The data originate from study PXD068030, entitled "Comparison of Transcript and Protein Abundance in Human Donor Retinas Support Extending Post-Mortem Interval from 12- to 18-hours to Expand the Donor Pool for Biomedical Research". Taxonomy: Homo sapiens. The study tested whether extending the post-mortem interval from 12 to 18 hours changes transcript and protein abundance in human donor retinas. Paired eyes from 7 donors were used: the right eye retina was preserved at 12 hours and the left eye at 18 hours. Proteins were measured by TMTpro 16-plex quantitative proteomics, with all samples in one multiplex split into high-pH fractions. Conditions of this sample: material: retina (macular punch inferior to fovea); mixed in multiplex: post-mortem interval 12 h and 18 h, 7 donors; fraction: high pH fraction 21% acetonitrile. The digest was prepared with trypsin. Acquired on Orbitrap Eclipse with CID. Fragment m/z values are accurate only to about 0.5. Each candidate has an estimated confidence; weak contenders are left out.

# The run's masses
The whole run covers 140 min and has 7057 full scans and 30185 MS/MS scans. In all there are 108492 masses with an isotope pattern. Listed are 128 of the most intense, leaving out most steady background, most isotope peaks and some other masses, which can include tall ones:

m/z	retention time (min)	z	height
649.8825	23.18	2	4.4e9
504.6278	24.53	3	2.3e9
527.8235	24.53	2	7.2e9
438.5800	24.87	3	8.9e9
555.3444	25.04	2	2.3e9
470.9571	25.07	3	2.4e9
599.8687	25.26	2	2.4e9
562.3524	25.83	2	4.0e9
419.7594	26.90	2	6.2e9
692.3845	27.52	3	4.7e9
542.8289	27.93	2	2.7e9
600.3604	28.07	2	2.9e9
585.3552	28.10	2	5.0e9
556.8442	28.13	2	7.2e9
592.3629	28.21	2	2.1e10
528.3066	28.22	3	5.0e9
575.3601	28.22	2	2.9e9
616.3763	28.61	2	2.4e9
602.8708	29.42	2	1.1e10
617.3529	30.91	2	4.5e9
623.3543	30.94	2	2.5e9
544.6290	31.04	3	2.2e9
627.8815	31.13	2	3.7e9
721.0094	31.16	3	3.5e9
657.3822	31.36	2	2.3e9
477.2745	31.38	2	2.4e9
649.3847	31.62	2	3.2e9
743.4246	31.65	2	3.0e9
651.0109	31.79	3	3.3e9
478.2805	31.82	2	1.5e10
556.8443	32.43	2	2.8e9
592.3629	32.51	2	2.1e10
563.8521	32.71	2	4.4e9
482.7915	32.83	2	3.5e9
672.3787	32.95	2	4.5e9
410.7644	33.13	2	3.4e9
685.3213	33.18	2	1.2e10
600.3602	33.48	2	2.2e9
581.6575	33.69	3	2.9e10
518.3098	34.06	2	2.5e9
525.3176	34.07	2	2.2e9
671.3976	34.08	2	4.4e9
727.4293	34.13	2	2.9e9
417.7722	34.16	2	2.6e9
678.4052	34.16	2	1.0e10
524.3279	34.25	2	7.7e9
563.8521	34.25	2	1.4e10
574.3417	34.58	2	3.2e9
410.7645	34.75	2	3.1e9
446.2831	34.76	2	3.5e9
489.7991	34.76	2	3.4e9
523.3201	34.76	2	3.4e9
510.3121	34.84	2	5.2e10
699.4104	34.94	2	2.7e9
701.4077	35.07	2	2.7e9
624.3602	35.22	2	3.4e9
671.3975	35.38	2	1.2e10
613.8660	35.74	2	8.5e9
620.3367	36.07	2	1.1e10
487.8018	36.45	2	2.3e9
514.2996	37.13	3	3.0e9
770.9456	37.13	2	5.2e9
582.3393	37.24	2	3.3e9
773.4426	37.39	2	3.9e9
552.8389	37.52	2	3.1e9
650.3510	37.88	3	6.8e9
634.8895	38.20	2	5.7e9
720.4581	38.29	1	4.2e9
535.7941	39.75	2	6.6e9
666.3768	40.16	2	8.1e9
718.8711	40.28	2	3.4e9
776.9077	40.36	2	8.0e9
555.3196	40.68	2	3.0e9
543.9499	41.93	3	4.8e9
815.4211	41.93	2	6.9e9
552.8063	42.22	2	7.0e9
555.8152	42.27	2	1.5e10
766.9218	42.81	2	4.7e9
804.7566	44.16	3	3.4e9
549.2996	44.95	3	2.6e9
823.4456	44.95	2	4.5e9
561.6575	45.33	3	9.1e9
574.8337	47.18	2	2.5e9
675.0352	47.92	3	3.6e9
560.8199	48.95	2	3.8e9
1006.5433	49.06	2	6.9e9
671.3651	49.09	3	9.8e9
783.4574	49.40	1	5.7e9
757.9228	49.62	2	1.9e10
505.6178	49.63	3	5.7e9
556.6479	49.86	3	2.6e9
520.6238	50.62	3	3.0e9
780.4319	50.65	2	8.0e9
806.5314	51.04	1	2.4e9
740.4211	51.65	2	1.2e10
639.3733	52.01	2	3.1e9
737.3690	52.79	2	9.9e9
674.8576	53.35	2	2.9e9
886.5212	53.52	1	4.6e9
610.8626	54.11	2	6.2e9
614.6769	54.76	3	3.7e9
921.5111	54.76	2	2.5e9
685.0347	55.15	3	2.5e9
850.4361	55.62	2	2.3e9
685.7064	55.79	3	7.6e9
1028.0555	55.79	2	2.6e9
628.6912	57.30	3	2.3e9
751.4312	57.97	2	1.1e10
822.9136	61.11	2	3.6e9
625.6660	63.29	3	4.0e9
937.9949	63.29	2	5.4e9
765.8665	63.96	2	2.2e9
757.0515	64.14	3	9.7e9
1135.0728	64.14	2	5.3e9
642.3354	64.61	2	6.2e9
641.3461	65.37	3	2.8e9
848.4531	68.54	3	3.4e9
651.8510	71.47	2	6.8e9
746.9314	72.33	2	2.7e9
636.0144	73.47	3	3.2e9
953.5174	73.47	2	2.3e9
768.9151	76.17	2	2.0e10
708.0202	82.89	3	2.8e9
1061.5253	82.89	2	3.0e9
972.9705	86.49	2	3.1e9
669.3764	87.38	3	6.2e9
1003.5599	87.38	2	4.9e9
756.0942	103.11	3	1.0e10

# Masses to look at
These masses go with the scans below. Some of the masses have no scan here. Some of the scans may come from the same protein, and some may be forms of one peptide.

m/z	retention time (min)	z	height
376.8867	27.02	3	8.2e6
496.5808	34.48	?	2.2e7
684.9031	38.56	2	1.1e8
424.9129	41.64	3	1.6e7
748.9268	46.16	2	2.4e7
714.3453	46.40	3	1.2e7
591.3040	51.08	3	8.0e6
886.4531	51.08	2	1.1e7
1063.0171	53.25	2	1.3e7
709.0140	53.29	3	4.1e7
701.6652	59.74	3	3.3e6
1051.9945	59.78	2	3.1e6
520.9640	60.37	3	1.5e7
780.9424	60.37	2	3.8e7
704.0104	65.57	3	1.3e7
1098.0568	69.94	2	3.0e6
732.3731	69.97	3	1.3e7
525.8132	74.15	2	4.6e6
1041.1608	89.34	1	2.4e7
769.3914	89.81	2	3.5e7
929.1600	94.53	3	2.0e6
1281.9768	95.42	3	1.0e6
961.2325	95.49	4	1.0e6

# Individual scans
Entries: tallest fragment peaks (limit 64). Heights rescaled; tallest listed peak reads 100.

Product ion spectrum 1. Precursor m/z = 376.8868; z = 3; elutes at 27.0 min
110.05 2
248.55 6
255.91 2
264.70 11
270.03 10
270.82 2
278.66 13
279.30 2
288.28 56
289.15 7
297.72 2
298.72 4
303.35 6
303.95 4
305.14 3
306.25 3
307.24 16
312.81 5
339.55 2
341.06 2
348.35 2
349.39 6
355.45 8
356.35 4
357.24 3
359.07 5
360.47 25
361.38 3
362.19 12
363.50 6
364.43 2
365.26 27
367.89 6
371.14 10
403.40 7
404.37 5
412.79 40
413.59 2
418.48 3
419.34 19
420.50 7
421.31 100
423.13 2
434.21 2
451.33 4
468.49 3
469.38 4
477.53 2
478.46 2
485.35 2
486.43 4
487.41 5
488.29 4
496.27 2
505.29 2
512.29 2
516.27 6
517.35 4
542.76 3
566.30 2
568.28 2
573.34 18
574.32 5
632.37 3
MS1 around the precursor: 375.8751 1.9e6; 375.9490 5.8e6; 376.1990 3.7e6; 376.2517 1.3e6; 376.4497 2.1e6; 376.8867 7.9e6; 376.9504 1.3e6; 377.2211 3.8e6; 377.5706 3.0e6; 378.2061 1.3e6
Peptide: [+304.2071]-NHGLDLR
Probability: 98%
Annotated peaks: 421.31 = b5 2+ | 288.28 = y2 | 419.34 = b1 | 573.34 = y5 | 307.24 = b3 2+ | 371.14 = prec-H2O 3+ | 420.50 = b1 isotope | 403.40 = y3 | 516.27 = y4 | 574.32 = y5 isotope

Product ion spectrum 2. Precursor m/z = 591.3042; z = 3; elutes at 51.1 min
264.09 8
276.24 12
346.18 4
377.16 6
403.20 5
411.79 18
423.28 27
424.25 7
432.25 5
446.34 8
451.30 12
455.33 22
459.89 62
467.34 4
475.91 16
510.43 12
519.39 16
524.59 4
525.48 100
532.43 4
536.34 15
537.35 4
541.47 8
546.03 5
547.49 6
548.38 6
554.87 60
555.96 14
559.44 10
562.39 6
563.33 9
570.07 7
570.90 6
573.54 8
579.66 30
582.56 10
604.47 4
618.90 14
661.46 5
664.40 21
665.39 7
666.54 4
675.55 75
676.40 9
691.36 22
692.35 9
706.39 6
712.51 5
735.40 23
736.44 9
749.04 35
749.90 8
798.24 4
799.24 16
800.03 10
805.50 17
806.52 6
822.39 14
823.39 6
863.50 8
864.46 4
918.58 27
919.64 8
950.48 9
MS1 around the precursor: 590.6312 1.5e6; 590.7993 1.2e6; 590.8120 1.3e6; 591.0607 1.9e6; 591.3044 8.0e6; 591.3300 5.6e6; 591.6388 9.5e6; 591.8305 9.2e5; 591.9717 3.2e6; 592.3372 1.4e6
Peptide: [+304.2071]-EEQMSQAQLFTR
Probability: 99%
Annotated peaks: 675.55 = b9 2+ | 554.87 = b7 2+ | 749.04 = b10 2+ | 423.28 = y3 | 735.40 = y6 | 691.36 = b3 | 664.40 = y5 | 475.91 = y8 2+ | 519.39 = b6 2+ or y4-NH3 | 536.34 = y4 | 618.90 = b8 2+ | 822.39 = b4 | 276.24 = y2 | 510.43 = b6-H2O 2+ | 950.48 = y8 | 736.44 = y6 isotope | 563.33 = b2 | 692.35 = b3 isotope | 541.47 = y9 2+ | 863.50 = y7 | 665.39 = y5 isotope | 424.25 = y3 isotope | 823.39 = b4 isotope | 432.25 = y7 2+ | 537.35 = y4 isotope | 864.46 = y7 isotope

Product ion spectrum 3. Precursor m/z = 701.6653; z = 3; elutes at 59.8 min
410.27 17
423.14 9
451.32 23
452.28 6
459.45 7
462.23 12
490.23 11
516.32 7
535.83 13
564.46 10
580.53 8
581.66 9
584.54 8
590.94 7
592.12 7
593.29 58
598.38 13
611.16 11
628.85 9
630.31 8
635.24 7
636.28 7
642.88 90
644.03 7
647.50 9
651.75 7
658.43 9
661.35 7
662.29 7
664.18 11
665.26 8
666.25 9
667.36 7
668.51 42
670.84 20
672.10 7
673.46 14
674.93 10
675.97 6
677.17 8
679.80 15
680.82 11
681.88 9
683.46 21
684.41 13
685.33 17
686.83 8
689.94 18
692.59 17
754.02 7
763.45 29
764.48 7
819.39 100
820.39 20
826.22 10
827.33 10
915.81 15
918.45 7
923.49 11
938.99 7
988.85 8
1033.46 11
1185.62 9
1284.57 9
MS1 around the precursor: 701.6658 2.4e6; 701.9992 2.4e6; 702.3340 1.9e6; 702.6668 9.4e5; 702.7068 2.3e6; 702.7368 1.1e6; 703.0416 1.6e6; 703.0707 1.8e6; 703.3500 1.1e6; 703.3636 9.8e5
Peptide: [+304.2071]-GNMGVC[+57.0215]FDVPTTESER
Probability: 90%
Annotated peaks: 819.39 = y7 | 642.88 = b9 2+ | 593.29 = b8 2+ | 763.45 = b5 | 670.84 = y11 2+ | 820.39 = y7 isotope | 410.27 = y7 2+ | 1033.46 = y9 | 923.49 = b6 | 1185.62 = b8 | 1284.57 = b9 | 918.45 = y8 | 764.48 = b5 isotope | 590.94 = y10 2+

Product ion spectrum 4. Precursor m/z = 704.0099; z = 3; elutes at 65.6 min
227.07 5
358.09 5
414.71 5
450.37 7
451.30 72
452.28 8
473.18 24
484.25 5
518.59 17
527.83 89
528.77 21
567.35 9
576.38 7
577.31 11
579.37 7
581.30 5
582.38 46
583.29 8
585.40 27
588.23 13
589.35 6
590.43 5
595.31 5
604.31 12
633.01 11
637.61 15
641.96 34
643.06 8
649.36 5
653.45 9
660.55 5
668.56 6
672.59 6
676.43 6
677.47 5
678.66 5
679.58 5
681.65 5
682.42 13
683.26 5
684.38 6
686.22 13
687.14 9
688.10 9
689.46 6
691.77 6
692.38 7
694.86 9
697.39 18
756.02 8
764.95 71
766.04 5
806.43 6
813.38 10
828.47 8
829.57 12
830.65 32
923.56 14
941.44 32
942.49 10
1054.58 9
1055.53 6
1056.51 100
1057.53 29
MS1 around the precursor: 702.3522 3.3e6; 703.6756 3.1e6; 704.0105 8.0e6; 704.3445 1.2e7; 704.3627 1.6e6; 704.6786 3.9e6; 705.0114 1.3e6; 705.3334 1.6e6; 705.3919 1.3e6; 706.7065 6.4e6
Peptide: [+304.2071]-YVN[+0.9840]MQDPEMDMK[+304.2071]
Probability: 98%
Annotated peaks: 1056.51 = b6 | 527.83 = y6 2+ | 451.30 = y1 | 764.95 = b10 2+ | 582.38 = y2 | 641.96 = b8 2+ | 830.65 = b11 2+ | 941.44 = b5 | 1057.53 = b6 isotope | 585.40 = y7 2+ | 697.39 = y3 | 923.56 = b5-H2O | 682.42 = b3 | 633.01 = b8-H2O 2+ | 577.31 = b7 2+ | 813.38 = b4 | 942.49 = b5 isotope | 567.35 = b2 | 1054.58 = y6 | 756.02 = b10-H2O 2+ | 452.28 = y1 isotope | 583.29 = y2 isotope | 828.47 = y4 | 1055.53 = y6 isotope | 683.26 = b3 isotope | 649.36 = y8 2+ | 414.71 = y4 2+

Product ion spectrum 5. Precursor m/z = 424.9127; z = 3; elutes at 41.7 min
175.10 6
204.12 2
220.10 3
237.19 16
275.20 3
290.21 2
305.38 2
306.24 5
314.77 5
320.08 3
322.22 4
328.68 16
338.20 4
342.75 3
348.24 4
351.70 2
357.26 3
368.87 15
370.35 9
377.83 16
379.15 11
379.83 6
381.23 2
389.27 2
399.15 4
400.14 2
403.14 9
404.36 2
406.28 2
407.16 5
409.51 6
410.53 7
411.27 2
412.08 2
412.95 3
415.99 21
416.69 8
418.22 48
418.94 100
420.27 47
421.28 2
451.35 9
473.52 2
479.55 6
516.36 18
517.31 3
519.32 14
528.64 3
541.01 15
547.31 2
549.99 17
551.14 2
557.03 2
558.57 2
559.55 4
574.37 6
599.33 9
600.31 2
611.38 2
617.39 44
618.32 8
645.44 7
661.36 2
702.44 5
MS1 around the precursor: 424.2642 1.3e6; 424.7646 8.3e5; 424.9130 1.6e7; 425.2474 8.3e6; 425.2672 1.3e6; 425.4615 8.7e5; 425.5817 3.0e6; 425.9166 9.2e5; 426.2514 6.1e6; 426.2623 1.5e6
Peptide: [+304.2071]-DVHTLLDR
Probability: 99%
Annotated peaks: 418.94 = prec-H2O 3+ | 420.27 = b1 | 617.39 = y5 | 516.36 = y4 | 549.99 = b7 2+ | 328.68 = b3 2+ | 377.83 = y6 2+ | 368.87 = y6-H2O 2+ | 541.01 = b7-H2O 2+ | 519.32 = b2 | 379.15 = b4 2+ | 370.35 = b4-H2O 2+ | 403.14 = y3 | 599.33 = y5-H2O | 618.32 = y5 isotope | 175.10 = y1 | 517.31 = y4 isotope | 290.21 = y2 | 421.28 = b1 isotope

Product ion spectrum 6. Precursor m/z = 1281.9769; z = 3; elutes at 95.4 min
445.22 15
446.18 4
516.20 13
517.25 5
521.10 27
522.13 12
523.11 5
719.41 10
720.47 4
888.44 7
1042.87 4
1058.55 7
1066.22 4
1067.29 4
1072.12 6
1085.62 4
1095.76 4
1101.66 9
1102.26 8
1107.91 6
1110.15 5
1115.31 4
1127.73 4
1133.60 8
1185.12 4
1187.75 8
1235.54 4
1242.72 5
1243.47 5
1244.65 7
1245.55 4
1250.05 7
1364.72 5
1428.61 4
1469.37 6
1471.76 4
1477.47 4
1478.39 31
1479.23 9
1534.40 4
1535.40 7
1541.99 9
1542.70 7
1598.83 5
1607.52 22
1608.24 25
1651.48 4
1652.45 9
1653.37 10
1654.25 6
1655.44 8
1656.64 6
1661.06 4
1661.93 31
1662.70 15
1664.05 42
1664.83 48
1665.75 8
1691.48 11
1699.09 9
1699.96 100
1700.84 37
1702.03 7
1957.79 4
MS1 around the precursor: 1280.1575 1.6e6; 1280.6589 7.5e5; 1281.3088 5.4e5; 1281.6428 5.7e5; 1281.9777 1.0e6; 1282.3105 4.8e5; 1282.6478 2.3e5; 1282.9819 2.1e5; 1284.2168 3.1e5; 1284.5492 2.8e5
Peptide: [+304.2071]-TLSLPELEQQQEQQQEQQQEQVQMLAPLES at M+2
Probability: 45%
Could also be: [+304.2071]-TLSLPELEQQQEQQQEQQQ[+0.9840]EQVQMLAPLES at M+1, probability 20%; none of these, probability 35%
The extra dalton could be deamidation or an isotope peak.
Annotated peaks (first sequence): 1664.05 = b25 2+ | 1607.52 = b24 2+ | 445.22 = y4 | 516.20 = y5 | 1653.37 = y28-H2O 2+ | 719.41 = b4 | 1541.99 = b23 2+ | 1699.09 = b26 2+ | 1187.75 = b8 | 888.44 = y8 | 1244.65 = y11 | 1058.55 = b7 | 517.25 = y5 isotope | 720.47 = b4 isotope | 446.18 = y4 isotope | 1235.54 = b18 2+ | 1245.55 = y11 isotope

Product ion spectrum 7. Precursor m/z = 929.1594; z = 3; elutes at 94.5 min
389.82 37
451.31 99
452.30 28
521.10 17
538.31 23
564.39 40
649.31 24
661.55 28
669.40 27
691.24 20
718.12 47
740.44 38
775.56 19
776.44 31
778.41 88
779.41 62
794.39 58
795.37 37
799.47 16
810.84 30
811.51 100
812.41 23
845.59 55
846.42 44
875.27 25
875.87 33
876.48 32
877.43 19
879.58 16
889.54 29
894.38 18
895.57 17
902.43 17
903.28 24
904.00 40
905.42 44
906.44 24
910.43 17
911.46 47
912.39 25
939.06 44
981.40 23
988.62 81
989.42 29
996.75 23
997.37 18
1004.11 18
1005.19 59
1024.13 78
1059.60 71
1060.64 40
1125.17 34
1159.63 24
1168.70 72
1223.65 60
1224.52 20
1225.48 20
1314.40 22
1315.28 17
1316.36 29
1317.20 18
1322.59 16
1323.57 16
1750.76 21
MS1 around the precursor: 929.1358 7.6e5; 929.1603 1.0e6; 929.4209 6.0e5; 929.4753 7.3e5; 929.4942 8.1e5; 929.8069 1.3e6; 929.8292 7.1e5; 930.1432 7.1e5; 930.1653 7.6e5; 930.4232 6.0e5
Peptide: [+304.2071]-SQEPVTLDFLDAELEN[+0.9840]DIK[+304.2071]
Probability: 85%
Could also be: none of these, probability 15%
Annotated peaks: 451.31 = y1 | 1059.60 = b7 | 794.39 = y4 | 845.59 = b5 | 718.12 = b10 2+ | 564.39 = y2 | 1060.64 = b7 isotope | 795.37 = y4 isotope | 875.87 = b13 2+ | 810.84 = b12 2+ | 452.30 = y1 isotope | 661.55 = b9 2+ | 649.31 = b3 | 996.75 = b15 2+ | 775.56 = b11 2+

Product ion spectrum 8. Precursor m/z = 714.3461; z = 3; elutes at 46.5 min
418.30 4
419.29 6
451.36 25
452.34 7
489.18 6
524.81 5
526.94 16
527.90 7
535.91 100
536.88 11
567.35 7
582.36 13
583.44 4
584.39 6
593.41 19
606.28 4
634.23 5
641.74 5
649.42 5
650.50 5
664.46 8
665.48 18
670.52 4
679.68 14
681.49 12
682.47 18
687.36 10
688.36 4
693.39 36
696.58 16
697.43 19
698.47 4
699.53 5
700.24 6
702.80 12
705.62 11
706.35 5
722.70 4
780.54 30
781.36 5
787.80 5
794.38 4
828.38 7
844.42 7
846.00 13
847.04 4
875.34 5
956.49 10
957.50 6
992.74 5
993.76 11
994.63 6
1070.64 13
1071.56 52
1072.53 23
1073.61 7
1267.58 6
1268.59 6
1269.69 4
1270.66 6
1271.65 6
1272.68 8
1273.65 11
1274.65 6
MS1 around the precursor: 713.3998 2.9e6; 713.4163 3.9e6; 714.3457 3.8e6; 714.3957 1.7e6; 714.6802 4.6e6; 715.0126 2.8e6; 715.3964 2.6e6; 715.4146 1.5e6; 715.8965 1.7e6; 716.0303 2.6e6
Relative to scan 4, this peptide measures about 31.01 Da heavier. Shared peaks include scan 4's b2, y1, y2 and y3. Shifted by that mass, divided by the ion's charge: that scan's b10 2+ to 780.54, b11 2+ to 846.00.
Peptide: [+304.2071]-YVNM[+15.9949]QDPEM[+15.9949]DMK[+304.2071]
Probability: 99%
Annotated peaks: 535.91 = y6 2+ | 1071.56 = b6 | 780.54 = b10 2+ | 451.36 = y1 | 1072.53 = b6 isotope | 593.41 = y7 2+ | 697.43 = y3 | 526.94 = y6-H2O 2+ | 582.36 = y2 | 1070.64 = y6 | 846.00 = b11 2+ | 681.49 = b3 | 956.49 = b5 | 664.46 = b3-NH3 | 844.42 = y4 | 452.34 = y1 isotope | 567.35 = b2 | 957.50 = b5 isotope | 787.80 = y10 2+ | 583.44 = y2 isotope | 698.47 = y3 isotope

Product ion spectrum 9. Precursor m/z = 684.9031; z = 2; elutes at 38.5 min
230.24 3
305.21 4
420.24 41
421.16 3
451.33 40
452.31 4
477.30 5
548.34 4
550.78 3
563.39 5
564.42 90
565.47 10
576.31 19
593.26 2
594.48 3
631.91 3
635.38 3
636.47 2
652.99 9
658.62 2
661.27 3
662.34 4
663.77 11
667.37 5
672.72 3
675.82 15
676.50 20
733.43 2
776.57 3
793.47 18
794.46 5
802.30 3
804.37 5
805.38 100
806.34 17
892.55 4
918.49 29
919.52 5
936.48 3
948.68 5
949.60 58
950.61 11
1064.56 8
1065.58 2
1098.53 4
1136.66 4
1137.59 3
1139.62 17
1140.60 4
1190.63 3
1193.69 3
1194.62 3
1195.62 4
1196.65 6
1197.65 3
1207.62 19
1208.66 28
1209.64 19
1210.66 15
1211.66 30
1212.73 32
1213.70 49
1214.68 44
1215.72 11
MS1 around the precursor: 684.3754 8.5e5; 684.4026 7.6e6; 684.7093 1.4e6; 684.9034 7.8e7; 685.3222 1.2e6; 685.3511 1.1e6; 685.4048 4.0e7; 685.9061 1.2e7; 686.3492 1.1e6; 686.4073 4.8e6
Peptide: [+304.2071]-DGSSGPLK[+304.2071]
Probability: 75%
Could also be: [+304.2071]-DGRDGLK[+304.2071], probability 20%
More than one sequence is compatible with the scan.
Annotated peaks (first sequence): 805.38 = b6 or y5 | 564.42 = y2 | 949.60 = y7 | 420.24 = b1 | 451.33 = y1 | 918.49 = b7 | 675.82 = prec-H2O 2+ | 950.61 = y7 isotope | 565.47 = y2 isotope | 919.52 = b7 isotope | 477.30 = b2 | 452.31 = y1 isotope | 892.55 = y6 | 421.16 = b1 isotope

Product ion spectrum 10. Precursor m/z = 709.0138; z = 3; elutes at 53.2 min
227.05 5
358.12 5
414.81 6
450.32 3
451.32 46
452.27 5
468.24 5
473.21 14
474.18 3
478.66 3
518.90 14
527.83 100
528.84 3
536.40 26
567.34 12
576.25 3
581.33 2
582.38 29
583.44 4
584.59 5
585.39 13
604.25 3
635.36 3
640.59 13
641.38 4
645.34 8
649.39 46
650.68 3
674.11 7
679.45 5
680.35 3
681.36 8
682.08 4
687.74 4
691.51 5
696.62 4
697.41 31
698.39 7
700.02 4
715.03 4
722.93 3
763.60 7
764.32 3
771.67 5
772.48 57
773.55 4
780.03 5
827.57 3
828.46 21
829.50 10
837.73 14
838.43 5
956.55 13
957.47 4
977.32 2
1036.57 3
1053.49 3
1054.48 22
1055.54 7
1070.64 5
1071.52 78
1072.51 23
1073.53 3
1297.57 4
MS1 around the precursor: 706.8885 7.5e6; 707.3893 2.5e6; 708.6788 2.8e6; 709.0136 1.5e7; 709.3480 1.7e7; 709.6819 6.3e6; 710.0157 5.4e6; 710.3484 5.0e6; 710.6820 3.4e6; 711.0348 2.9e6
Against scan 8, this peptide measures about 16.00 Da lighter. Shared peaks include scan 8's b2, b3, b5, b6, y1, y2 and y3. Shifted by that mass, divided by the ion's charge: that scan's b10 2+ to 772.48, b11 2+ to 837.73, y6 to 1054.48, y6 2+ to 527.83, y7 2+ to 585.39.
Peptide: [+304.2071]-YVNM[+15.9949]QDPEMDMK[+304.2071]
Probability: 99%
Annotated peaks: 527.83 = y6 2+ | 1071.52 = b6 | 772.48 = b10 2+ | 649.39 = y8 2+ or b8 2+ | 451.32 = y1 | 697.41 = y3 | 582.38 = y2 | 536.40 = b6 2+ | 1072.51 = b6 isotope | 1054.48 = y6 | 828.46 = y4 or b4 | 837.73 = b11 2+ | 518.90 = y6-H2O 2+ | 640.59 = b8-H2O 2+ or y8-H2O 2+ | 956.55 = b5 | 585.39 = y7 2+ | 567.34 = b2 | 681.36 = b3 | 1055.54 = y6 isotope | 698.39 = y3 isotope | 679.45 = y3-H2O | 780.03 = y10 2+ | 452.27 = y1 isotope | 468.24 = b1 | 583.44 = y2 isotope | 715.03 = b9 2+ | 1053.49 = b6-H2O | 722.93 = y9 2+ | 1036.57 = y6-H2O

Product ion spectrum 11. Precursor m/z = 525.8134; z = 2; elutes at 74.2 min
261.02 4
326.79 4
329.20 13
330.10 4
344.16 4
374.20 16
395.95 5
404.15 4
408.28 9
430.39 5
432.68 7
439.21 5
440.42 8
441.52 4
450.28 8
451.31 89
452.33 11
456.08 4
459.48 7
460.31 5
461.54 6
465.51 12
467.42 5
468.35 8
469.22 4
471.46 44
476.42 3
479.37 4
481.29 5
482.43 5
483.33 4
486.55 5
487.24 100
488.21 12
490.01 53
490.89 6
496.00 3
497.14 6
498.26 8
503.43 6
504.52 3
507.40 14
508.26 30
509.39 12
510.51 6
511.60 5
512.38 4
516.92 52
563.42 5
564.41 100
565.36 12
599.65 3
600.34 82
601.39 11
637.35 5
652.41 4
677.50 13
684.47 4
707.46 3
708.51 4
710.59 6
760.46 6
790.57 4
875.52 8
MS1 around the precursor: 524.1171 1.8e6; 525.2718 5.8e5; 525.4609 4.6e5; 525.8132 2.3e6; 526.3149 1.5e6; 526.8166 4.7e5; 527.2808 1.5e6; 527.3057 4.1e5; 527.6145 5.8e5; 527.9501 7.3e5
Peptide: [+304.2071]-MAGLELL
Probability: 65%
Could also be: none of these, probability 35%
Annotated peaks: 487.24 = y4 | 564.41 = b3 | 516.92 = prec-H2O 2+ | 374.20 = y3 | 507.40 = b2 | 677.50 = b4 | 565.36 = b3 isotope | 488.21 = y4 isotope | 408.28 = a1 | 479.37 = a2

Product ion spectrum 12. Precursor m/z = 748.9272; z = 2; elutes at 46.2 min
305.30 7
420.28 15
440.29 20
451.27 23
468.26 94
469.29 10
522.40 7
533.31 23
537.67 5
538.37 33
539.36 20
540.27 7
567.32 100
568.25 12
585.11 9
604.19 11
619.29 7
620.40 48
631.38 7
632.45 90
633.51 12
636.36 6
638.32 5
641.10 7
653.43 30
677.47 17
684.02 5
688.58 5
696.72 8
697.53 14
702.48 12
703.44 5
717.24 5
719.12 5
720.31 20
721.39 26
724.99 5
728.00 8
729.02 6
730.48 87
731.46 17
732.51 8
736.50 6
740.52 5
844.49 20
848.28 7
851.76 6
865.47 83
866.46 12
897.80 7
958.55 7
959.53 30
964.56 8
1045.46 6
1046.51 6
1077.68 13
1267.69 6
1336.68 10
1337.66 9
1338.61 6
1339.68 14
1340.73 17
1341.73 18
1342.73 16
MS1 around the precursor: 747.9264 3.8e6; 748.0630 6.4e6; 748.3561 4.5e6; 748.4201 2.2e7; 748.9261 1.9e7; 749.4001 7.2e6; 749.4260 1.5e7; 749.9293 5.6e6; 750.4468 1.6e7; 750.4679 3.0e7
Peptide: [+304.2071]-DLVPDN[+0.9840]SK[+304.2071]
Probability: 98%
Annotated peaks: 632.45 = b3 | 865.47 = y5 | 538.37 = y2 | 959.53 = b6 | 653.43 = y3 | 451.27 = y1 | 533.31 = b2 | 844.49 = b5 | 420.28 = b1 | 1077.68 = y7 | 866.46 = y5 isotope | 633.51 = b3 isotope | 964.56 = y6 | 1046.51 = b7 | 636.36 = y3-NH3

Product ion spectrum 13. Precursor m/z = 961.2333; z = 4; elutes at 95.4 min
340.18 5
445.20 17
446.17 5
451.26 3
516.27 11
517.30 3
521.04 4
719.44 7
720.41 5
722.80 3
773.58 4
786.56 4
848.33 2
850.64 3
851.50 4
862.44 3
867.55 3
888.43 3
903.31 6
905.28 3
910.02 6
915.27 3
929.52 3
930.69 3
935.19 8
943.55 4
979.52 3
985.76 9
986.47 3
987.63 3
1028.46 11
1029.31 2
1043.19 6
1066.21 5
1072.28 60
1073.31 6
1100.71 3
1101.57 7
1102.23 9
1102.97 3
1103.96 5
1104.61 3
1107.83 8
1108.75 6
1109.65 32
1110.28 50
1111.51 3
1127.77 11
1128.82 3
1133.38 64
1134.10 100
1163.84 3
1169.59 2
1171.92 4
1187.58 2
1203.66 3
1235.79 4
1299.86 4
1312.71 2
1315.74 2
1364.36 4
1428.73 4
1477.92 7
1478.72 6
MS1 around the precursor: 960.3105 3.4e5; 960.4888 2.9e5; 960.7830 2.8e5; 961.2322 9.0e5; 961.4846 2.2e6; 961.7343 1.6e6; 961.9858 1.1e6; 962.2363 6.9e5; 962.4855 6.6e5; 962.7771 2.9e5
Peptide: [+304.2071]-TLSLPELEQQQEQQQEQQQEQVQMLAPLES
Probability: 60%
Could also be: none of these, probability 40%
Annotated peaks: 445.20 = y4 | 516.27 = y5 | 1477.92 = b22 2+ | 719.44 = b4 | 1043.19 = b15 2+ | 446.17 = y4 isotope | 1364.36 = b20 2+ | 1299.86 = b19 2+ | 1235.79 = b18 2+ | 888.43 = y8 | 517.30 = y5 isotope | 1315.74 = b9 | 1187.58 = b8 | 1169.59 = b8-H2O

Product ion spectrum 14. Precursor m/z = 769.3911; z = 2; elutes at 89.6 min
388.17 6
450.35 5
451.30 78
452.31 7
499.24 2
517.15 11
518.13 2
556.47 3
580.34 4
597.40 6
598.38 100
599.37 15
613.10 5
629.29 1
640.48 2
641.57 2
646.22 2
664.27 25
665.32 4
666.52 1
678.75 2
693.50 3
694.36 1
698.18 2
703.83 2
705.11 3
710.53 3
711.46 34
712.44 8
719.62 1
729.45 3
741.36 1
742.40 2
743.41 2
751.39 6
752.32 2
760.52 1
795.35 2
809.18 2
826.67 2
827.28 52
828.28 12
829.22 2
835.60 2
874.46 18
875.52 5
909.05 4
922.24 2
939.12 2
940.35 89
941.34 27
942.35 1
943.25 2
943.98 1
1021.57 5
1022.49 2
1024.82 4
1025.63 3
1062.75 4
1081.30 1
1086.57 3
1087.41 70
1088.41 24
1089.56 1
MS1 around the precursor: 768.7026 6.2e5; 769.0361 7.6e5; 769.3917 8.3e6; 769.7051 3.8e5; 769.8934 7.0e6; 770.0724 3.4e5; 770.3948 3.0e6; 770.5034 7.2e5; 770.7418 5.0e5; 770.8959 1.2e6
Peptide: [+42.0106]-SEEEFYLFK[+304.2071]
Probability: 99%
Annotated peaks: 598.38 = y2 | 940.35 = b7 | 451.30 = y1 | 1087.41 = b8 | 827.28 = b6 | 711.46 = y3 | 941.34 = b7 isotope | 664.27 = b5 | 1088.41 = b8 isotope | 874.46 = y4 | 599.37 = y2 isotope | 828.28 = b6 isotope | 517.15 = b4 | 712.44 = y3 isotope | 452.31 = y1 isotope | 388.17 = b3 | 1021.57 = y5 | 875.52 = y4 isotope | 665.32 = b5 isotope | 580.34 = y2-H2O | 693.50 = y3-H2O | 1022.49 = y5 isotope | 518.13 = b4 isotope | 694.36 = y3-H2O isotope

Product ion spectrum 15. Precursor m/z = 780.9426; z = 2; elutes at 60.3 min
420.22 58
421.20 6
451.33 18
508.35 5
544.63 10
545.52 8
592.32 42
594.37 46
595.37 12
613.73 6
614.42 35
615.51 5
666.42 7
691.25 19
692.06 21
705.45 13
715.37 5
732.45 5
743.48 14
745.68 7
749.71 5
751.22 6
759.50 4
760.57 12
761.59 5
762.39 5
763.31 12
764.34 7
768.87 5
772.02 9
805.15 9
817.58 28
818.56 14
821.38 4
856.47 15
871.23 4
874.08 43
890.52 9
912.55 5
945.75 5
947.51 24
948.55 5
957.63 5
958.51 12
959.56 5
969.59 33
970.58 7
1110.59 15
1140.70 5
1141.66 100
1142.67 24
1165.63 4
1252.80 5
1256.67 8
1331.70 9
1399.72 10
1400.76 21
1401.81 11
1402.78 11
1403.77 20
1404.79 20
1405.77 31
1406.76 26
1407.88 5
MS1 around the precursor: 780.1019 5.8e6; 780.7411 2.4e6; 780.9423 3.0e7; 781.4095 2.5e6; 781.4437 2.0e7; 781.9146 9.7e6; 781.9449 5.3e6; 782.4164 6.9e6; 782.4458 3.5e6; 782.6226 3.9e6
Peptide: [+304.2071]-N[+0.9840]GDILEYK[+304.2071]
Probability: 99%
Annotated peaks: 1141.66 = y7 | 420.22 = b1 | 592.32 = b3 | 614.42 = y2 | 969.59 = y5 | 1142.67 = y7 isotope | 947.51 = b6 | 451.33 = y1 | 1110.59 = b7 | 856.47 = y4 | 743.48 = y3 | 705.45 = b4 | 772.02 = prec-H2O 2+ | 970.58 = y5 isotope | 421.20 = b1 isotope | 948.55 = b6 isotope | 615.51 = y2 isotope

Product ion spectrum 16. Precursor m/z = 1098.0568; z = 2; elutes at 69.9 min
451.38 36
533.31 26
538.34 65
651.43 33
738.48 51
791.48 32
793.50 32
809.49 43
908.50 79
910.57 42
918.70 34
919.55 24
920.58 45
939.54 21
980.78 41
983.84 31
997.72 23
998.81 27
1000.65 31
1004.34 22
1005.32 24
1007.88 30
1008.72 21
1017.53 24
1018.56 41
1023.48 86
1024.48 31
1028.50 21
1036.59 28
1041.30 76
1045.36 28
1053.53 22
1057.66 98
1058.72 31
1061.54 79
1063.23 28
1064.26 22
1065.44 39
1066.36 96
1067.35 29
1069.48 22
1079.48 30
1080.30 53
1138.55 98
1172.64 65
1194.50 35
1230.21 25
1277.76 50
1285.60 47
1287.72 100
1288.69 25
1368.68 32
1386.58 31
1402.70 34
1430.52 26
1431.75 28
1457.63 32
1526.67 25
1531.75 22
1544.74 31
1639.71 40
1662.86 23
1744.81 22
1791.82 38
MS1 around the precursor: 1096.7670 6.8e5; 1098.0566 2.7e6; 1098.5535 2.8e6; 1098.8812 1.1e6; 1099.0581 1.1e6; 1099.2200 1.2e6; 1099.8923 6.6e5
Peptide: [+304.2071]-VEMEDDDFTASLSK[+304.2071]
Probability: 99%
Annotated peaks: 1287.72 = y9 | 1138.55 = b7 | 1057.66 = y7 | 1023.48 = b6 | 908.50 = b5 | 1172.64 = y8 | 538.34 = y2 | 738.48 = y4 | 1285.60 = b8 | 809.49 = y5 | 910.57 = y6 | 1791.82 = y13 | 451.38 = y1 | 1402.70 = y10 | 651.43 = y3 | 793.50 = b4 | 1457.63 = b10 | 1024.48 = b6 isotope | 1386.58 = b9 | 1544.74 = b11 | 1058.72 = y7 isotope | 533.31 = b2 | 1288.69 = y9 isotope | 1526.67 = b11-H2O | 1005.32 = b6-H2O | 1662.86 = y12 | 1531.75 = y11 | 1744.81 = b13

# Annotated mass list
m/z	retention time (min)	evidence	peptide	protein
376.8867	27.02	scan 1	[+304.2071]-NHGLDLR	OPN1SW
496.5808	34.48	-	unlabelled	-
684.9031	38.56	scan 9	[+304.2071]-DGSSGPLK[+304.2071] (uncertain)	HEPH, if the peptide is right
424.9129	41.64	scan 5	[+304.2071]-DVHTLLDR	EXOSC4
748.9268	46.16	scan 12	[+304.2071]-DLVPDN[+0.9840]SK[+304.2071]	RTRAF
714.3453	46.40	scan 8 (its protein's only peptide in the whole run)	[+304.2071]-YVNM[+15.9949]QDPEM[+15.9949]DMK[+304.2071]	NDUFS8 (rests on one peptide)
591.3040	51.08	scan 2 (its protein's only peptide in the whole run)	[+304.2071]-EEQMSQAQLFTR	THEM4 (rests on one peptide)
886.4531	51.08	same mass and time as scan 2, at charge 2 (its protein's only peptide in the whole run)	[+304.2071]-EEQMSQAQLFTR	THEM4 (rests on one peptide)
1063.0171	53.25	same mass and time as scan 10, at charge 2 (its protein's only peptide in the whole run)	[+304.2071]-YVNM[+15.9949]QDPEMDMK[+304.2071]	NDUFS8 (rests on one peptide)
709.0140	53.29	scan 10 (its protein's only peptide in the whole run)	[+304.2071]-YVNM[+15.9949]QDPEMDMK[+304.2071]	NDUFS8 (rests on one peptide)
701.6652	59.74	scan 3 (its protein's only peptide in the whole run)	[+304.2071]-GNMGVC[+57.0215]FDVPTTESER	DDX50 (rests on one peptide)
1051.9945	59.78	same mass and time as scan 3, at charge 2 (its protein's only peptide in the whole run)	[+304.2071]-GNMGVC[+57.0215]FDVPTTESER	DDX50 (rests on one peptide)
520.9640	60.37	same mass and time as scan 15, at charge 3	[+304.2071]-N[+0.9840]GDILEYK[+304.2071]	TLN2
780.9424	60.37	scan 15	[+304.2071]-N[+0.9840]GDILEYK[+304.2071]	TLN2
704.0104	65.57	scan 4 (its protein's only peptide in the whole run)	[+304.2071]-YVN[+0.9840]MQDPEMDMK[+304.2071]	NDUFS8 (rests on one peptide)
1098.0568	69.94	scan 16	[+304.2071]-VEMEDDDFTASLSK[+304.2071]	CACNA2D1
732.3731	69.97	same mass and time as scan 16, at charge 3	[+304.2071]-VEMEDDDFTASLSK[+304.2071]	CACNA2D1
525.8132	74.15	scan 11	[+304.2071]-MAGLELL (uncertain)	EXOSC4, if the peptide is right
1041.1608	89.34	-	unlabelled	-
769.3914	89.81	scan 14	[+42.0106]-SEEEFYLFK[+304.2071]	OPN1SW
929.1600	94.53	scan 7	[+304.2071]-SQEPVTLDFLDAELEN[+0.9840]DIK[+304.2071]	CACNA2D1
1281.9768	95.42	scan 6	[+304.2071]-TLSLPELEQQQEQQQEQQQEQVQMLAPLES at M+2 (only a guess)	APOA4, if the peptide is right
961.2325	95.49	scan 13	[+304.2071]-TLSLPELEQQQEQQQEQQQEQVQMLAPLES (uncertain)	APOA4, if the peptide is right

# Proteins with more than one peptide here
- Scans 1 and 14: 2 peptides of Short-wave-sensitive opsin 1 (OPN1SW, P03999). These scans cover residues 2-10 and 274-280 of its 345 residues.
- Scans 7 and 16: 2 peptides of Voltage-dependent calcium channel subunit alpha-2/delta-1 (CACNA2D1, P54289). These scans cover residues 553-571 and 958-971 of its 1103 residues.